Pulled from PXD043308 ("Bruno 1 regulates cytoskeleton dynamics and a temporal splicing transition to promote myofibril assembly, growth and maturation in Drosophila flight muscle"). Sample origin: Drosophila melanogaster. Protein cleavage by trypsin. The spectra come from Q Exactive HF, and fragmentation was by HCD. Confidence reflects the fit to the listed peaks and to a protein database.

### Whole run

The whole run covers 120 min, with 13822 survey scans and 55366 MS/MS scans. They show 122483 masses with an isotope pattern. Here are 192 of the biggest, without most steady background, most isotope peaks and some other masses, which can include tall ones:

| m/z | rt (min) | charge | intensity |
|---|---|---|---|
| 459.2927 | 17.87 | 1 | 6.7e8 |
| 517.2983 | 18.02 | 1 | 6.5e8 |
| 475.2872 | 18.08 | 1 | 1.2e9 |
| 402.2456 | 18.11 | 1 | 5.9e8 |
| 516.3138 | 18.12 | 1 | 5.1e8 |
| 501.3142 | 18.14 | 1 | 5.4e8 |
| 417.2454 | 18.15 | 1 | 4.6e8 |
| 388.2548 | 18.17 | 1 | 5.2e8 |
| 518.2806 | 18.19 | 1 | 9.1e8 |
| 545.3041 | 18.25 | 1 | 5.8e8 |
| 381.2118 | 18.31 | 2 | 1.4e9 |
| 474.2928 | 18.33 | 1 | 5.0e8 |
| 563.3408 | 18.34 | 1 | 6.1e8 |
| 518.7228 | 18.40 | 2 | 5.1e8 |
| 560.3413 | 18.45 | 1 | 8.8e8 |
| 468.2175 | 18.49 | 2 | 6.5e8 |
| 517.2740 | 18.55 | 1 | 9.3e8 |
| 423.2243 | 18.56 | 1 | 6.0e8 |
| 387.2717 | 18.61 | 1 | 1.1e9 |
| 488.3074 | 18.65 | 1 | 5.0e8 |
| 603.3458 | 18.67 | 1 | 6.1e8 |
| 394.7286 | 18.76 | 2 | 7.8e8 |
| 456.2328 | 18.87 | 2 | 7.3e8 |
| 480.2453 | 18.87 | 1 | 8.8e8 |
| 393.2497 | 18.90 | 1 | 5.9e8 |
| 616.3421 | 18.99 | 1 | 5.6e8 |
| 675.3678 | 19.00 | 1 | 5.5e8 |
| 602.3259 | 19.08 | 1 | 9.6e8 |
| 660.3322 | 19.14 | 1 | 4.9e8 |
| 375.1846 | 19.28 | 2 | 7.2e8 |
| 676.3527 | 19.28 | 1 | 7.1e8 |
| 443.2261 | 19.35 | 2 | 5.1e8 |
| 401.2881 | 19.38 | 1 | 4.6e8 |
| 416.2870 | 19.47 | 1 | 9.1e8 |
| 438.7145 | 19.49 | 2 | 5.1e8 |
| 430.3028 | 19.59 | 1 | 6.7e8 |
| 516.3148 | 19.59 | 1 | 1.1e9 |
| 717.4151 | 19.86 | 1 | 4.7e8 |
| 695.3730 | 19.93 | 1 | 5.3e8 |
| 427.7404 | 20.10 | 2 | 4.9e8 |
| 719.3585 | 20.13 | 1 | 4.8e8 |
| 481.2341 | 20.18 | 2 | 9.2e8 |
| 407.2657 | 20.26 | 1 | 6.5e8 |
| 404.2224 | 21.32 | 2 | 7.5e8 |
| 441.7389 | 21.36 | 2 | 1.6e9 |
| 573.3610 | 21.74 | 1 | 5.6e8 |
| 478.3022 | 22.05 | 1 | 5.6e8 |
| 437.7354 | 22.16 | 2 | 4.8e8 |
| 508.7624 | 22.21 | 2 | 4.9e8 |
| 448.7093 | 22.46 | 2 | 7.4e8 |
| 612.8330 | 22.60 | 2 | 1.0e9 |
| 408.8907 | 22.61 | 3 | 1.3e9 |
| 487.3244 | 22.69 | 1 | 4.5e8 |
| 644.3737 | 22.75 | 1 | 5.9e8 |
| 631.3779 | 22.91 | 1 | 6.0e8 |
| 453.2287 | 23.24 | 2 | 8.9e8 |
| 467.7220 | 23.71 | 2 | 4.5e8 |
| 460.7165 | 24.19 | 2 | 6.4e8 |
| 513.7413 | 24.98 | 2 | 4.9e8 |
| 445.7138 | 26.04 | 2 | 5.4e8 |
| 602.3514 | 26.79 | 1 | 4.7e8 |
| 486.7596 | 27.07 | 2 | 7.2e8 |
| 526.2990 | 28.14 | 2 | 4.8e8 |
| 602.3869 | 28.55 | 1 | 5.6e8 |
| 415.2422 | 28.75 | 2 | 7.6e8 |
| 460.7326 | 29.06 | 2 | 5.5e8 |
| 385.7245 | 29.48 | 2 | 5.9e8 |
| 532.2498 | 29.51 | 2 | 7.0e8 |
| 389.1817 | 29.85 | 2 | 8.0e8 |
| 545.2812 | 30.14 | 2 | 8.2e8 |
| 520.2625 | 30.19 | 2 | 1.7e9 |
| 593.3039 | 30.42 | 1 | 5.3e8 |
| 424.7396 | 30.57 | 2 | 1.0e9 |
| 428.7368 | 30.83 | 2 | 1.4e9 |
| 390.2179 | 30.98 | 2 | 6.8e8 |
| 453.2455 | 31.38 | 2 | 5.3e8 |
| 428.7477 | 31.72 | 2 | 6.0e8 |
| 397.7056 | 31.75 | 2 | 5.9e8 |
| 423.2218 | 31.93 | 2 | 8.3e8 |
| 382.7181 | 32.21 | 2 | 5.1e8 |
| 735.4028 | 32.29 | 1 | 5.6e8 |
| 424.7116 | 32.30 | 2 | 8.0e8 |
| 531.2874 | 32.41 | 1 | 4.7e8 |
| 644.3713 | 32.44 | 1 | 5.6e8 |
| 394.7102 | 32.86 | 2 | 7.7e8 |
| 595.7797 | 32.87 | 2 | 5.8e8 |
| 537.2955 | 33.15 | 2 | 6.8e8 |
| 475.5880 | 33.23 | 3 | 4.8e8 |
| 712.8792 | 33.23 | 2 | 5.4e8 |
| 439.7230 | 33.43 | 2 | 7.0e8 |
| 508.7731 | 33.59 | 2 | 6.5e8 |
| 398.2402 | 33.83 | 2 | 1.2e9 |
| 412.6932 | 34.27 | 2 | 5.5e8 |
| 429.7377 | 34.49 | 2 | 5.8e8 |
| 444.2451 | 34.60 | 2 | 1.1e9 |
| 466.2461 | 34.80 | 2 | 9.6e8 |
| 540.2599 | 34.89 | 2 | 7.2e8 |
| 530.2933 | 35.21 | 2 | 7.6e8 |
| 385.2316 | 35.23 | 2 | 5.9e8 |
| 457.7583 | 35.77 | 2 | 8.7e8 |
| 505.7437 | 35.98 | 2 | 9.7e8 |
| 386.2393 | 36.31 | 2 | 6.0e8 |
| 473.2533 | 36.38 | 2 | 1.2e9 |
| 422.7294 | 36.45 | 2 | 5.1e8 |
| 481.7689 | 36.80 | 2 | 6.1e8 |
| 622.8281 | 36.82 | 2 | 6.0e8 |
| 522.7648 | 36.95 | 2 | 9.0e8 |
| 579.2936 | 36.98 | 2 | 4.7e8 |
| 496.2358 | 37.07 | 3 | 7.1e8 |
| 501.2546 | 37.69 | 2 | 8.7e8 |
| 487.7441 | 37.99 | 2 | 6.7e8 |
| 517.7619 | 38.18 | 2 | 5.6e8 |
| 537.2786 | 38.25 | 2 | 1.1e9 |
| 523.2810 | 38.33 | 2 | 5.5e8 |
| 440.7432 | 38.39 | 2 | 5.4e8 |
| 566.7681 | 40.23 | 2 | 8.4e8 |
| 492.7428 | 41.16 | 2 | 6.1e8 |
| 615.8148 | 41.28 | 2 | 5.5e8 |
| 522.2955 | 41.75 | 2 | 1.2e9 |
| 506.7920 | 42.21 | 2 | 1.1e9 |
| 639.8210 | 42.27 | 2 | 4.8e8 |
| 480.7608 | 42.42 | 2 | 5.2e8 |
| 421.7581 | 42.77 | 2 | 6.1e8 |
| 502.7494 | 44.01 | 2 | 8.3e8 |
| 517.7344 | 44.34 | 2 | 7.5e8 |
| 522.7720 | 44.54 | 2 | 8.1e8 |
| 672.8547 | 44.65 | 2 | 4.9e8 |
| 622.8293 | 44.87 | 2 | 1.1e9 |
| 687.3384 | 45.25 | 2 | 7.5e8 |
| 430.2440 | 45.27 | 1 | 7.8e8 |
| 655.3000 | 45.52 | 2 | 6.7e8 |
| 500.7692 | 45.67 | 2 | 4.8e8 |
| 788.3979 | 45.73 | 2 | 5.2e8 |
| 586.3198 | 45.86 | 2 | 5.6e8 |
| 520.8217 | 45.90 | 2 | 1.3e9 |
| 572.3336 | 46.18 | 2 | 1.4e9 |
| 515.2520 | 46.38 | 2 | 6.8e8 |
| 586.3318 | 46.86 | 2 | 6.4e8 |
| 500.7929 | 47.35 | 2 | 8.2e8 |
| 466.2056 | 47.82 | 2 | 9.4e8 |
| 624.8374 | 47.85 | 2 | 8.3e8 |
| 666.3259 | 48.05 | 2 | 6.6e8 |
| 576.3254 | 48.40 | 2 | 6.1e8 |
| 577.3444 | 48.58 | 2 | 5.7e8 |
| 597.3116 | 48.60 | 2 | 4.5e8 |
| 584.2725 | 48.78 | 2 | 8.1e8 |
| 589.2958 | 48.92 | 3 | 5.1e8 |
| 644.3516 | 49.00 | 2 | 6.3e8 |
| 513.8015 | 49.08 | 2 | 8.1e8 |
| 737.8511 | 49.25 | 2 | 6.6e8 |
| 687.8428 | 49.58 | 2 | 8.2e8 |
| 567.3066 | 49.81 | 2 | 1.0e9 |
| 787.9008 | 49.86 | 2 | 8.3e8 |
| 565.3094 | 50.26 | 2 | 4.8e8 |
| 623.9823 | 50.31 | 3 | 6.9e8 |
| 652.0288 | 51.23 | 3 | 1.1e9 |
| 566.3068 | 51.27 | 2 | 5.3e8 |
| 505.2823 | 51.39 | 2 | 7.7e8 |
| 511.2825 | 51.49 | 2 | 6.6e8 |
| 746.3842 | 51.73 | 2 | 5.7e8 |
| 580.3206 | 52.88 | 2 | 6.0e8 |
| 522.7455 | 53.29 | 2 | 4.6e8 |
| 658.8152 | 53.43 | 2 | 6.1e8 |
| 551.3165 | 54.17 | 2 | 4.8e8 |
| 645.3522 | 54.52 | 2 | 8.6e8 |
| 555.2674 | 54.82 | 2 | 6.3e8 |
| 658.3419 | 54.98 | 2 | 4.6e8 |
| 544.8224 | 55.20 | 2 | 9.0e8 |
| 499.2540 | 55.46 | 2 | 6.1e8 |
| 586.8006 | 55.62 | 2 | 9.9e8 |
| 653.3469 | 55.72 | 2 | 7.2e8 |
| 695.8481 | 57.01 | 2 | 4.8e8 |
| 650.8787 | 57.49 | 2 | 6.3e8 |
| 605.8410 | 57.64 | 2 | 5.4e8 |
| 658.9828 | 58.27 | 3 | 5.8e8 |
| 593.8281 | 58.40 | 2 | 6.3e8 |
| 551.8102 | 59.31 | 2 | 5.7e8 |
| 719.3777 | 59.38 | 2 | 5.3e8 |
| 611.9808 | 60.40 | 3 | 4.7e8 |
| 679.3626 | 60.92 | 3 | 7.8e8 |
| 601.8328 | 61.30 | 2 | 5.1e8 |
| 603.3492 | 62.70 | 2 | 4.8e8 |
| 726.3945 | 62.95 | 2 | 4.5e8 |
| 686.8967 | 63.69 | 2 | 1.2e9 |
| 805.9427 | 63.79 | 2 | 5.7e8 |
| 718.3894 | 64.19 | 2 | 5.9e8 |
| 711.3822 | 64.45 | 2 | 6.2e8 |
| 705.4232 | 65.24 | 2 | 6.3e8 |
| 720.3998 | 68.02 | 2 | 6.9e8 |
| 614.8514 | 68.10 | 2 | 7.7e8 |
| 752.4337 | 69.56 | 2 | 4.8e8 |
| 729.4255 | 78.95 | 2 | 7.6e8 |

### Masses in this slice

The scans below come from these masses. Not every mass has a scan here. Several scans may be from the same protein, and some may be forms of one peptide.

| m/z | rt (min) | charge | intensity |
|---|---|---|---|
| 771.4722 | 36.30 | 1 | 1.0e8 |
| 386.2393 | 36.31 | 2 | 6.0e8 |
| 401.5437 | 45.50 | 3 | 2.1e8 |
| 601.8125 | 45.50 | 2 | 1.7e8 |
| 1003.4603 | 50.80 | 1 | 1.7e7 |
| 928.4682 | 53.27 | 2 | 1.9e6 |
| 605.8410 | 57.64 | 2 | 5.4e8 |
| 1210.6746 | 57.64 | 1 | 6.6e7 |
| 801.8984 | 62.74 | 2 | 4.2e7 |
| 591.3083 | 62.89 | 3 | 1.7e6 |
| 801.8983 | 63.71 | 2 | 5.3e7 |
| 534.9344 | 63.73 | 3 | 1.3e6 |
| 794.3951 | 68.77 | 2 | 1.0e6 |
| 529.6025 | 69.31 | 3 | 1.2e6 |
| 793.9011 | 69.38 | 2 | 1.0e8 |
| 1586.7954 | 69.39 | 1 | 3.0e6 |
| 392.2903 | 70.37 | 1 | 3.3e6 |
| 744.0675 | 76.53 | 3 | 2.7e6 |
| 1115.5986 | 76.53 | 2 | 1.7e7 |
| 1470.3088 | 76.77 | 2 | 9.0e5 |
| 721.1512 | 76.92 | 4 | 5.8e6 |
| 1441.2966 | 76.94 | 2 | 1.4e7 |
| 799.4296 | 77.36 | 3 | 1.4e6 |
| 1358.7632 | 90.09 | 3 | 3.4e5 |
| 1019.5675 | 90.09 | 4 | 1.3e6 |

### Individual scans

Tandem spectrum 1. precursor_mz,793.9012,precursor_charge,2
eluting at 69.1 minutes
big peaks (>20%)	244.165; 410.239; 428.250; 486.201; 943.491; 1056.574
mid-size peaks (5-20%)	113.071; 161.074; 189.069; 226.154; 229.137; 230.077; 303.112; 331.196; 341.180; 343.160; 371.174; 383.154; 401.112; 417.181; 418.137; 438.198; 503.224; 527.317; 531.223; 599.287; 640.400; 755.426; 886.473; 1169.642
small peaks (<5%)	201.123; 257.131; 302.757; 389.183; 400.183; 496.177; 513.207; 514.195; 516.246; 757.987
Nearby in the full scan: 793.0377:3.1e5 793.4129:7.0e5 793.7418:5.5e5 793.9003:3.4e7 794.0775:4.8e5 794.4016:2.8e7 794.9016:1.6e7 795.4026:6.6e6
Fragment ions:
a2: 161.074
b2: 189.069
y2-H2O: 226.154
internal ND: 230.077
y2: 244.165
b3: 303.112
y3: 331.196
internal NDL: 343.160
b4-NH3: 401.112
y4-H2O: 410.239
internal LGMD: 417.181
b4: 418.137
y4: 428.250
a5: 503.224
b5-H2O: 513.207
b5-NH3: 514.195
y5: 527.317
b5: 531.223
y6: 640.400
y7: 755.426
y8: 886.473
y9: 943.491
y10: 1056.574
Candidate peptides:
1) GMNDLLGMDLVPSPK	0.99

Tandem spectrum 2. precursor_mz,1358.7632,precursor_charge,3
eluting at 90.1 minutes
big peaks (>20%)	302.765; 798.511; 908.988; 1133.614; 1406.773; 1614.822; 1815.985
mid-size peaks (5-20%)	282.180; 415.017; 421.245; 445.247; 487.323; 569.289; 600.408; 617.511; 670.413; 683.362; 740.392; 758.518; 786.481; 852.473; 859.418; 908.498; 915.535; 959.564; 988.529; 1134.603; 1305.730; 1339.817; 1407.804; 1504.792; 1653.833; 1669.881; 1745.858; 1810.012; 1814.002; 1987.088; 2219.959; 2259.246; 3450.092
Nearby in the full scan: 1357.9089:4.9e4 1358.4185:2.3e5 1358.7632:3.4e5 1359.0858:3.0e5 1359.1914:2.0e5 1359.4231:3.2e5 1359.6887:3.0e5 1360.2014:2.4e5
Fragment ions:
y6: 670.413
internal PTIEEL: 683.362
y7: 798.511
y16^2: 908.498
y10: 1133.614
b11: 1305.730
b12: 1406.773
y13: 1504.792
y16: 1815.985
Candidate peptides:
1) ATLYPYLLEKITPTLQELGIPTIEELGYDKPELALK picked at isotope +1	0.50
2) ATLYPYLLEKITPTLQ[+0.9840]ELGIPTIEELGYDKPELALK	0.10

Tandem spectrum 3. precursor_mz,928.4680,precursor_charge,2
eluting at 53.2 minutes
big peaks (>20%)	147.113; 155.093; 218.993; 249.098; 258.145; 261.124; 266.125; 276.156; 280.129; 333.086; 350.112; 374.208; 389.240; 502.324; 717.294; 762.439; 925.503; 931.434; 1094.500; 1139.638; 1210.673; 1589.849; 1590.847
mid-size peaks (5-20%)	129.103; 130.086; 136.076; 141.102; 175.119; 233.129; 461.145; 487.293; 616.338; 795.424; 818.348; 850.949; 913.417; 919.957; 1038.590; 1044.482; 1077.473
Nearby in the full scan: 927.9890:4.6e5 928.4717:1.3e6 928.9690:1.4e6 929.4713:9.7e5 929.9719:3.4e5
Fragment ions:
y1-H2O: 129.103
y1-NH3: 130.086
imm. Y: 136.076
y1: 147.113
internal YP-CO: 233.129
y2-H2O: 258.145
internal YP: 261.124
y2: 276.156
b3: 333.086
internal LYP: 374.208
y3: 389.240
b4: 461.145
internal PYLL: 487.293
y4: 502.324
internal PYLLE: 616.338
b6: 717.294
y6: 762.439
b7: 818.348
b8-H2O: 913.417
precursor-NH3^2: 919.957
y7: 925.503
b8: 931.434
y8: 1038.590
b9-NH3: 1077.473
b9: 1094.500
y9: 1139.638
y10: 1210.673
Candidate peptides:
1) C[+57.0215]GDQK[+57.0215]ATLYPYLLEK	0.90

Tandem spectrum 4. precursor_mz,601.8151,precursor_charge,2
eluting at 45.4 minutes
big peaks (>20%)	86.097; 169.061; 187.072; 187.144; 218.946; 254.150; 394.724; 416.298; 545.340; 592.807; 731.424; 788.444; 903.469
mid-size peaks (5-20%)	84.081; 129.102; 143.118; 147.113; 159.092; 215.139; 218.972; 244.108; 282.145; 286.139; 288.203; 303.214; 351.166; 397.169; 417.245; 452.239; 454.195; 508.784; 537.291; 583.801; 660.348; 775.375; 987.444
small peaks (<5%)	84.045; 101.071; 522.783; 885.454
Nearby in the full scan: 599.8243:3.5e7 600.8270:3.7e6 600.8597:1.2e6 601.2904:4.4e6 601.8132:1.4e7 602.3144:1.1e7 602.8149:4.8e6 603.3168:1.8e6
Fragment ions:
imm. E-H2O: 84.045
imm. K-NH3: 84.081
imm. L/I: 86.097
y1-H2O: 129.102
y1: 147.113
imm. W: 159.092
b2-H2O: 169.061
b2: 187.072
internal GW: 244.108
b3-H2O: 282.145
internal GID: 286.139
y2: 303.214
y6^2: 394.724
b4-H2O: 397.169
y3: 416.298
y7^2: 452.239
b5-H2O: 454.195
y8^2: 508.784
y9^2: 537.291
y4: 545.340
precursor-H2O^2: 592.807
y5: 731.424
y6: 788.444
y7-H2O: 885.454
y7: 903.469
Candidate peptides:
1) EGIDGWEIRK	0.99

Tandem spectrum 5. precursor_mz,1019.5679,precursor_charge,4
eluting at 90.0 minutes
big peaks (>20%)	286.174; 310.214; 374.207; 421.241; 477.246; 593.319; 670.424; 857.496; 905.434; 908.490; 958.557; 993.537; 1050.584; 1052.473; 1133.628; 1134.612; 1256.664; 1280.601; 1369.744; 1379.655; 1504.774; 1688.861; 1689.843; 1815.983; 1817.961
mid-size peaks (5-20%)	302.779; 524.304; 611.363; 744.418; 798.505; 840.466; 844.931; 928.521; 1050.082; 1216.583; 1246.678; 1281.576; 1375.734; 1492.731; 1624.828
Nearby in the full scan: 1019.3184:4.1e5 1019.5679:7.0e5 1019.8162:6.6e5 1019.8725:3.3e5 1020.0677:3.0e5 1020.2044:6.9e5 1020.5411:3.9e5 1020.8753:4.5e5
Fragment ions:
b3: 286.174
internal LYP: 374.207
internal PELAL: 524.304
y6: 670.424
y7: 798.505
y16^2: 908.490
y18^2: 993.537
y19^2: 1050.082
y19^2+i: 1050.584
y10: 1133.628
y12: 1375.734
y13: 1504.774
y16: 1815.983
Candidate peptides:
1) ATLYPYLLEKITPTLQELGIPTIEELGYDKPELALK picked at isotope +2	0.90

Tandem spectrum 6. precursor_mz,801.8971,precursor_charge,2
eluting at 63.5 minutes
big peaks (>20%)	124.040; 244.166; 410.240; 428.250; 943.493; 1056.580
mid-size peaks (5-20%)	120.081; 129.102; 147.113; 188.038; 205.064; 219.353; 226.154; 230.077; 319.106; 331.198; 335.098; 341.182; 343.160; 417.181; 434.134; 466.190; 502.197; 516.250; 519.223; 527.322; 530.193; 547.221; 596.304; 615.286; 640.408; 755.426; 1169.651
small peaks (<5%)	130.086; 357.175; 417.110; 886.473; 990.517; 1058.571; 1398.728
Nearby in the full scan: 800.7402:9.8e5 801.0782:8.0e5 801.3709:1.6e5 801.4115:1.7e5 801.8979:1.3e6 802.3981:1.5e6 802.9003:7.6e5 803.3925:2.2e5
Relative to scan 1, this peptide measures about 15.99 Da heavier. Recurring here: that scan's y3, y4, y5, y6, y7, y8, y9 and y10. Moved by the same mass: scan 1's b2 to 205.064, b3 to 319.106, b4 to 434.134, b5 to 547.221.
Fragment ions:
y1-H2O: 129.102
y1-NH3: 130.086
y1: 147.113
b2: 205.064
y2-H2O: 226.154
internal ND: 230.077
y2: 244.166
b3: 319.106
y3: 331.198
internal NDL: 343.160
y4-H2O: 410.240
b4-NH3: 417.110
internal LGMD: 417.181
y4: 428.250
b4: 434.134
a5: 519.223
y5: 527.322
b5-NH3: 530.193
b5: 547.221
b6-CH4SO: 596.304
y6: 640.408
y7: 755.426
y8: 886.473
y9: 943.493
y10: 1056.580
y11: 1169.651
y13: 1398.728
Candidate peptides:
1) GM[+15.9949]NDLLGMDLVPSPK	0.99

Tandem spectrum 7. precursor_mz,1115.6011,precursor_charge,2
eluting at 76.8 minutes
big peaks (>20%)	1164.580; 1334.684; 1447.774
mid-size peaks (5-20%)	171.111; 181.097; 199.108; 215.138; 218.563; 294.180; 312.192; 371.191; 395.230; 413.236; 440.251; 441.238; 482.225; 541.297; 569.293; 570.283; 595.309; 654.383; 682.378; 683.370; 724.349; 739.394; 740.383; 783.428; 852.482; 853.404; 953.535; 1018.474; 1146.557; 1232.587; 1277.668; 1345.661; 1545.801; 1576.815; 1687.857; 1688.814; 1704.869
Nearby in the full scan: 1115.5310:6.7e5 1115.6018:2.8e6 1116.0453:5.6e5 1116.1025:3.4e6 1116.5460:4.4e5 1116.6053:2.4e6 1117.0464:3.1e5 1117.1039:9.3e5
Fragment ions:
internal LG: 171.111
internal TP-H2O: 181.097
internal TP: 199.108
b2: 215.138
b3-H2O: 294.180
b3: 312.192
internal LQE: 371.191
b4-H2O: 395.230
b4: 413.236
internal PTLQ: 440.251
internal PTIE: 441.238
y4: 482.225
internal PTLQE: 569.293
y5: 595.309
b6: 654.383
internal PTLQEL: 682.378
y6: 724.349
b7: 783.428
y7: 853.404
b9: 953.535
y10-H2O: 1146.557
y10: 1164.580
y11: 1277.668
y12: 1334.684
y13: 1447.774
y14: 1576.815
y15-NH3: 1687.857
y15: 1704.869
Candidate peptides:
1) ITPTLQELGIPTIEELGYDK	0.99

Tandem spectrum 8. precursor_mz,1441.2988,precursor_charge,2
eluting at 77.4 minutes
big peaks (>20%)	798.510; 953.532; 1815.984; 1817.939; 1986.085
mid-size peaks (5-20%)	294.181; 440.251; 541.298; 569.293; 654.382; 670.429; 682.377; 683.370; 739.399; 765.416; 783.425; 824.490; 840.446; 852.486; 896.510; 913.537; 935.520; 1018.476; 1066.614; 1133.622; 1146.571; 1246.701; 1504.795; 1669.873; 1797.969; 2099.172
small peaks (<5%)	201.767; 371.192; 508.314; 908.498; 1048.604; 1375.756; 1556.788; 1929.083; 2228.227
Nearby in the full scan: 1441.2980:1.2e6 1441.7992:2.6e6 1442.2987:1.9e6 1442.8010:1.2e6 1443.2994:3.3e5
Relative to scan 7, the neutral mass is about 651.40 Da heavier. The peaks in common include that scan's b6, b7 and b9. Shifted by that mass: that scan's y4 to 1133.622 (y10 here), y5 to 1246.701 (y11 here), y6 to 1375.756 (y12 here), y7 to 1504.795 (y13 here), y10 to 1815.984 (y16 here).
Fragment ions:
b3-H2O: 294.181
internal LQE: 371.192
internal PTLQ: 440.251
b5-H2O: 508.314
internal PTLQE: 569.293
b6: 654.382
internal PTLQEL: 682.377
b7-H2O: 765.416
b7: 783.425
y7: 798.510
b8: 896.510
y16^2: 908.498
y8: 913.537
b9-H2O: 935.520
b9: 953.532
b10-H2O: 1048.604
b10: 1066.614
y10: 1133.622
y11: 1246.701
y12: 1375.756
y13: 1504.795
y16-H2O: 1797.969
y16: 1815.984
y17: 1929.083
y18: 1986.085
y19: 2099.172
y20: 2228.227
Candidate peptides:
1) ITPTLQELGIPTIEELGYDKPELALK	0.90

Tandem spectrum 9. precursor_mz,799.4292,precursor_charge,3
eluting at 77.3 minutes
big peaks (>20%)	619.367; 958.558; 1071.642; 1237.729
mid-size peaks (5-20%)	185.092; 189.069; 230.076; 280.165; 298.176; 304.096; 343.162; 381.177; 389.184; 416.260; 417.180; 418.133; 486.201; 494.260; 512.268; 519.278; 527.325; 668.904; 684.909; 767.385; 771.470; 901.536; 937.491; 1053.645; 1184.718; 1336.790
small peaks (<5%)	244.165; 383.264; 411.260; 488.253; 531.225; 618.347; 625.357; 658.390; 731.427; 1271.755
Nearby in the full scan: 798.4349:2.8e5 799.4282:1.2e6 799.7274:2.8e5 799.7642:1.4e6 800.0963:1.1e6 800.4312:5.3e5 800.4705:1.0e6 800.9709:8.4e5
Fragment ions:
internal PS: 185.092
b2: 189.069
internal ND: 230.076
internal GMD: 304.096
internal NDL: 343.162
y4: 416.260
internal LGMD: 417.180
b4: 418.133
y9^2: 527.325
b5: 531.225
y11^2: 619.367
y6: 658.390
y12^2: 668.904
y7: 771.470
y9: 1053.645
y11: 1237.729
y12: 1336.790
Candidate peptides:
1) GMNDLLGMDLVPSPK[+57.0215]IIEAGLR	0.40

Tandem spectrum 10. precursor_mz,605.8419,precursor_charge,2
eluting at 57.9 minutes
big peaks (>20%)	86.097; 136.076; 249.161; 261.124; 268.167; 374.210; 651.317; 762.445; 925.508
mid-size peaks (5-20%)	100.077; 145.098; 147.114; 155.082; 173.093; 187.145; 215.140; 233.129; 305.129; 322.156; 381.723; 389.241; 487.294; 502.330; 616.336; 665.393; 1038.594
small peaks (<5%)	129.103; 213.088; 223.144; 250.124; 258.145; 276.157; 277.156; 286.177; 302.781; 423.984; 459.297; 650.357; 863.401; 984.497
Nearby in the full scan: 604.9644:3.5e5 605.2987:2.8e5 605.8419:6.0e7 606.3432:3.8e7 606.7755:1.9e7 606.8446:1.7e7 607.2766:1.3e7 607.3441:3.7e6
Against scan 3, the neutral mass is about 645.25 Da lighter. Recurring here: that scan's y1, y2, y3, y4, y6, y7 and y8. Moved by the same mass: that scan's b7 to 173.093 (b2 here), b8 to 286.177 (b3 here).
Fragment ions:
imm. L/I: 86.097
y1-H2O: 129.103
imm. Y: 136.076
a2: 145.098
y1: 147.114
b2-H2O: 155.082
b2: 173.093
internal TL-CO: 187.145
internal TL: 215.140
internal YP-CO: 233.129
internal LY-CO: 249.161
y2-H2O: 258.145
internal YP: 261.124
b3-H2O: 268.167
y2: 276.157
internal LY: 277.156
b3: 286.177
internal LYP: 374.210
y6^2: 381.723
y3: 389.241
internal PYLL: 487.294
y4: 502.330
internal PYLLE: 616.336
y5: 665.393
y6: 762.445
y7: 925.508
y8: 1038.594
Candidate peptides:
1) ATLYPYLLEK	0.99

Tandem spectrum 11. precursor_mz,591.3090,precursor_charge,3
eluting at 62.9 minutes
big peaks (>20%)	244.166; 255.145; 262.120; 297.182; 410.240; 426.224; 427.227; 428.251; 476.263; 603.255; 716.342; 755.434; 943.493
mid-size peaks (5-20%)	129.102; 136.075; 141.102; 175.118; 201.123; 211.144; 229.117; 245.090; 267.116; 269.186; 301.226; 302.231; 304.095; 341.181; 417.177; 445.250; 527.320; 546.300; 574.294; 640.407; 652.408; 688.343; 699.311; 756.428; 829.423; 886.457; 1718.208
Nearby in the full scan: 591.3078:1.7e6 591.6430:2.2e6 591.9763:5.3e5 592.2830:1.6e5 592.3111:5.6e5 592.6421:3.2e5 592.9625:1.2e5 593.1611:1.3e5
Fragment ions:
y1-H2O: 129.102
internal DL-CO: 201.123
internal DL: 229.117
y2: 244.166
internal GMD: 304.095
y4-H2O: 410.240
y4: 428.251
y5: 527.320
b5: 603.255
y6: 640.407
a6: 688.343
b6-NH3: 699.311
b6: 716.342
y7: 755.434
b7: 829.423
precursor^2: 886.457
y9: 943.493
Candidate peptides:
1) K[+57.0215]GMNDLLGMDLVPSPK	0.45
2) [+57.0215]-KGMNDLLGMDLVPSPK	0.25

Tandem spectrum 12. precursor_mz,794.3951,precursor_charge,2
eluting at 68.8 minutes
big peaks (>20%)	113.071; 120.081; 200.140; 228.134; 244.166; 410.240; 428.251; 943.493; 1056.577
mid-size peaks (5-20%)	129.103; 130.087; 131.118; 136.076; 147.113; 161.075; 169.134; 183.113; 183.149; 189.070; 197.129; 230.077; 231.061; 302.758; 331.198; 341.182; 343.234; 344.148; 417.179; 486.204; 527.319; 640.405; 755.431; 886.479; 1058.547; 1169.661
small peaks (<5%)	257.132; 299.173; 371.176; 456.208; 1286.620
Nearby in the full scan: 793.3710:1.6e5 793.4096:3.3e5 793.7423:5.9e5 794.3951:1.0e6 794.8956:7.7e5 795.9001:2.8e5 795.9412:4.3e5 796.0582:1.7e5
Compared with scan 1, this peptide measures about 0.99 Da heavier. Shared peaks include that scan's y3, y4, y5, y6, y7, y8, y9 and y10.
Fragment ions:
y1-H2O: 129.103
y1-NH3: 130.087
y1: 147.113
a2: 161.075
internal VP-CO: 169.134
b2: 189.070
internal VP: 197.129
internal N[+0.9840]D: 231.061
y2: 244.166
y3: 331.198
internal N[+0.9840]DL: 344.148
y4-H2O: 410.240
internal LGMD: 417.179
y4: 428.251
y5: 527.319
y6: 640.405
y7: 755.431
y8: 886.479
y9: 943.493
y10: 1056.577
y11: 1169.661
Candidate peptides:
1) GMN[+0.9840]DLLGMDLVPSPK	0.80
2) GMNDLLGMDLVPSPK picked at isotope +1	0.15

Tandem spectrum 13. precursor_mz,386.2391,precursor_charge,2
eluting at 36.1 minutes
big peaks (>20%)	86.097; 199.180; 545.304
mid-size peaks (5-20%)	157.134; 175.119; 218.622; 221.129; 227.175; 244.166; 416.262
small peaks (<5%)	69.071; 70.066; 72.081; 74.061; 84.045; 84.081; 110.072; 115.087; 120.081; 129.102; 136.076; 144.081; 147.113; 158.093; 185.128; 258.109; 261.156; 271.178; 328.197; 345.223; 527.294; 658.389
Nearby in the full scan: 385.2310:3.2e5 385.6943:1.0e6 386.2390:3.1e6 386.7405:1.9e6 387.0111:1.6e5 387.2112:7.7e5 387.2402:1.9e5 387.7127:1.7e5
Fragment ions:
imm. E-H2O: 84.045
imm. L/I: 86.097
y1-NH3: 158.093
y1: 175.119
a2: 199.180
b2: 227.175
internal EAG: 258.109
y2-NH3: 271.178
y3-NH3: 328.197
y3: 345.223
y4: 416.262
y5-H2O: 527.294
y5: 545.304
y6: 658.389
Candidate peptides:
1) IIEAGLR	0.99

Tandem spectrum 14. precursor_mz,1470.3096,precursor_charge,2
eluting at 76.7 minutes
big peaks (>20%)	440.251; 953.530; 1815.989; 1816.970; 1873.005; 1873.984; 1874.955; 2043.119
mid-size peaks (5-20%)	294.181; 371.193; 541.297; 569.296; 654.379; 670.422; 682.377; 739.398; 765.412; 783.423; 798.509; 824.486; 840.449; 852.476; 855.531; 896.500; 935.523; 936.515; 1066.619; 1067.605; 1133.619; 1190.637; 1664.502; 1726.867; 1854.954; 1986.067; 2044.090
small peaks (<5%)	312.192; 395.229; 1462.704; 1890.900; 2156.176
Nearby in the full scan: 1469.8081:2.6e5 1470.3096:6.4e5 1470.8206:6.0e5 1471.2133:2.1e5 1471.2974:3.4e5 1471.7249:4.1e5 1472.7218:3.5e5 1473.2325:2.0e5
Fragment ions: no assignments
Candidate peptides: unassigned

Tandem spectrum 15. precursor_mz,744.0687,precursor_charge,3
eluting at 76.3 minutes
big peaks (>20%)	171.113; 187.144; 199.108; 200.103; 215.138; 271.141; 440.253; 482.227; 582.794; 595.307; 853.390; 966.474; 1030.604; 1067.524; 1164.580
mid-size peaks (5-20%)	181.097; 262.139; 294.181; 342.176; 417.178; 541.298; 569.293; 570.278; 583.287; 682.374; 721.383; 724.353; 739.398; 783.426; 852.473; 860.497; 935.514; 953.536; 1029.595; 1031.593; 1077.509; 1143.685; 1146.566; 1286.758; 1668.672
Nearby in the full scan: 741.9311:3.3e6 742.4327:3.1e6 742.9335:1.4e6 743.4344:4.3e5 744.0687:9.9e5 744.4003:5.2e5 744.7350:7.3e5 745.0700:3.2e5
The same neutral mass as scan 7, at another charge. The peaks in common include scan 7's b2, b7, b9, y4, y5, y6, y7 and y10.
Fragment ions:
internal LG: 171.113
internal TP-H2O: 181.097
a2: 187.144
internal TP: 199.108
b2: 215.138
y2: 262.139
b3-H2O: 294.181
internal PTLQ: 440.253
y4: 482.227
internal PTLQE: 569.293
internal PTIEE: 570.278
y10^2: 582.794
y5: 595.307
internal PTLQEL: 682.374
y6: 724.353
b7: 783.426
y7: 853.390
b9-H2O: 935.514
b9: 953.536
y8: 966.474
y9: 1067.524
y10-H2O: 1146.566
y10: 1164.580
Candidate peptides:
1) ITPTLQELGIPTIEELGYDK	0.98

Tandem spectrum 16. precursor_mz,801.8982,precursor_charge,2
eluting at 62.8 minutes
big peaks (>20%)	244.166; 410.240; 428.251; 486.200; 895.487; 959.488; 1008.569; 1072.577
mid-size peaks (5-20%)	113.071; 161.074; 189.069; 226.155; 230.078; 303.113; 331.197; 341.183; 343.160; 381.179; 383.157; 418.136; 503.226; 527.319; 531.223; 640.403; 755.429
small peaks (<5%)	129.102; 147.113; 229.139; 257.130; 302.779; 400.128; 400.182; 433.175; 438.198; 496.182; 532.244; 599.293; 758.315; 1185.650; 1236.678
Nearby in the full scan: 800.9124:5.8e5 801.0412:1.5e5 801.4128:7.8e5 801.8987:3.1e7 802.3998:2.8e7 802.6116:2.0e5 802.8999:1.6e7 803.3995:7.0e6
The same precursor as scan 6. A modification may sit on another residue here, which would move the fragments between the two sites. Shared peaks include scan 6's y1, y2, y3, y4, y5, y6 and y7.
Fragment ions:
y1-H2O: 129.102
y1: 147.113
a2: 161.074
b2: 189.069
y2-H2O: 226.155
internal ND: 230.078
y2: 244.166
b3: 303.113
y3: 331.197
internal NDL: 343.160
b4-H2O: 400.128
y4-H2O: 410.240
b4: 418.136
y4: 428.251
internal LGM[+15.9949]D: 433.175
a5: 503.226
y5: 527.319
b5: 531.223
y6: 640.403
y7: 755.429
y9-CH4SO: 895.487
y9: 959.488
y10-CH4SO: 1008.569
y10: 1072.577
y11: 1185.650
y12-CH4SO: 1236.678
Candidate peptides:
1) GMNDLLGM[+15.9949]DLVPSPK	0.99

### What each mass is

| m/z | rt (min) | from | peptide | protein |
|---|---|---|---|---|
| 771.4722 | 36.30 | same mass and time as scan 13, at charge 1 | IIEAGLR | COX5A |
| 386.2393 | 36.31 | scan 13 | IIEAGLR | COX5A |
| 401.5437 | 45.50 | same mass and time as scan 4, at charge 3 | EGIDGWEIRK | COX5A |
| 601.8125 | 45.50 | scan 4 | EGIDGWEIRK | COX5A |
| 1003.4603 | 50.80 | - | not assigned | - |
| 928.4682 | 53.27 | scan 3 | C[+57.0215]GDQK[+57.0215]ATLYPYLLEK | COX5A |
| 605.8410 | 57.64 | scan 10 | ATLYPYLLEK | COX5A |
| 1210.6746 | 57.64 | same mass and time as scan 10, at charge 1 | ATLYPYLLEK | COX5A |
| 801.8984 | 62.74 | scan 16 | GMNDLLGM[+15.9949]DLVPSPK | COX5A |
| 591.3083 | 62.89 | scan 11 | K[+57.0215]GMNDLLGMDLVPSPK (only a guess) | COX5A, if the peptide is right |
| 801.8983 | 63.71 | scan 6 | GM[+15.9949]NDLLGMDLVPSPK | COX5A |
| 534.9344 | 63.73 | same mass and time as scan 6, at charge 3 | GM[+15.9949]NDLLGMDLVPSPK | COX5A |
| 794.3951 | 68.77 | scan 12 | GMN[+0.9840]DLLGMDLVPSPK (uncertain) | COX5A |
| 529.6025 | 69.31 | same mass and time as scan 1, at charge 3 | GMNDLLGMDLVPSPK | COX5A |
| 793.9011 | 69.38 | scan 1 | GMNDLLGMDLVPSPK | COX5A |
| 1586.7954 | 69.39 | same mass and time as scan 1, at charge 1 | GMNDLLGMDLVPSPK | COX5A |
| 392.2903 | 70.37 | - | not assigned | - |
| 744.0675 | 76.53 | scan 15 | ITPTLQELGIPTIEELGYDK | COX5A |
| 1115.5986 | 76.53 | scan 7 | ITPTLQELGIPTIEELGYDK | COX5A |
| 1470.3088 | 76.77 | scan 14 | not assigned | - |
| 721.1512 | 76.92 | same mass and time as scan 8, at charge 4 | ITPTLQELGIPTIEELGYDKPELALK | COX5A |
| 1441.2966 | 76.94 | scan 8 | ITPTLQELGIPTIEELGYDKPELALK | COX5A |
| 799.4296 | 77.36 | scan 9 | GMNDLLGMDLVPSPK[+57.0215]IIEAGLR (only a guess) | COX5A, if the peptide is right |
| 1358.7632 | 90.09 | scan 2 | ATLYPYLLEKITPTLQELGIPTIEELGYDKPELALK picked at isotope +1 (only a guess) | COX5A, if the peptide is right |
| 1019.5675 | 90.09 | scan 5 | ATLYPYLLEKITPTLQELGIPTIEELGYDKPELALK picked at isotope +2 | COX5A |

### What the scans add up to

- Scans 1, 3, 4, 5, 6, 7, 8, 10, 12, 13, 15 and 16: 8 peptides of Cytochrome c oxidase subunit 5A, mitochondrial (COX5A, Q94514). These scans cover residues 51-82 and 104-144 of its 149 residues. Scans 2, 9 and 11 may belong here too.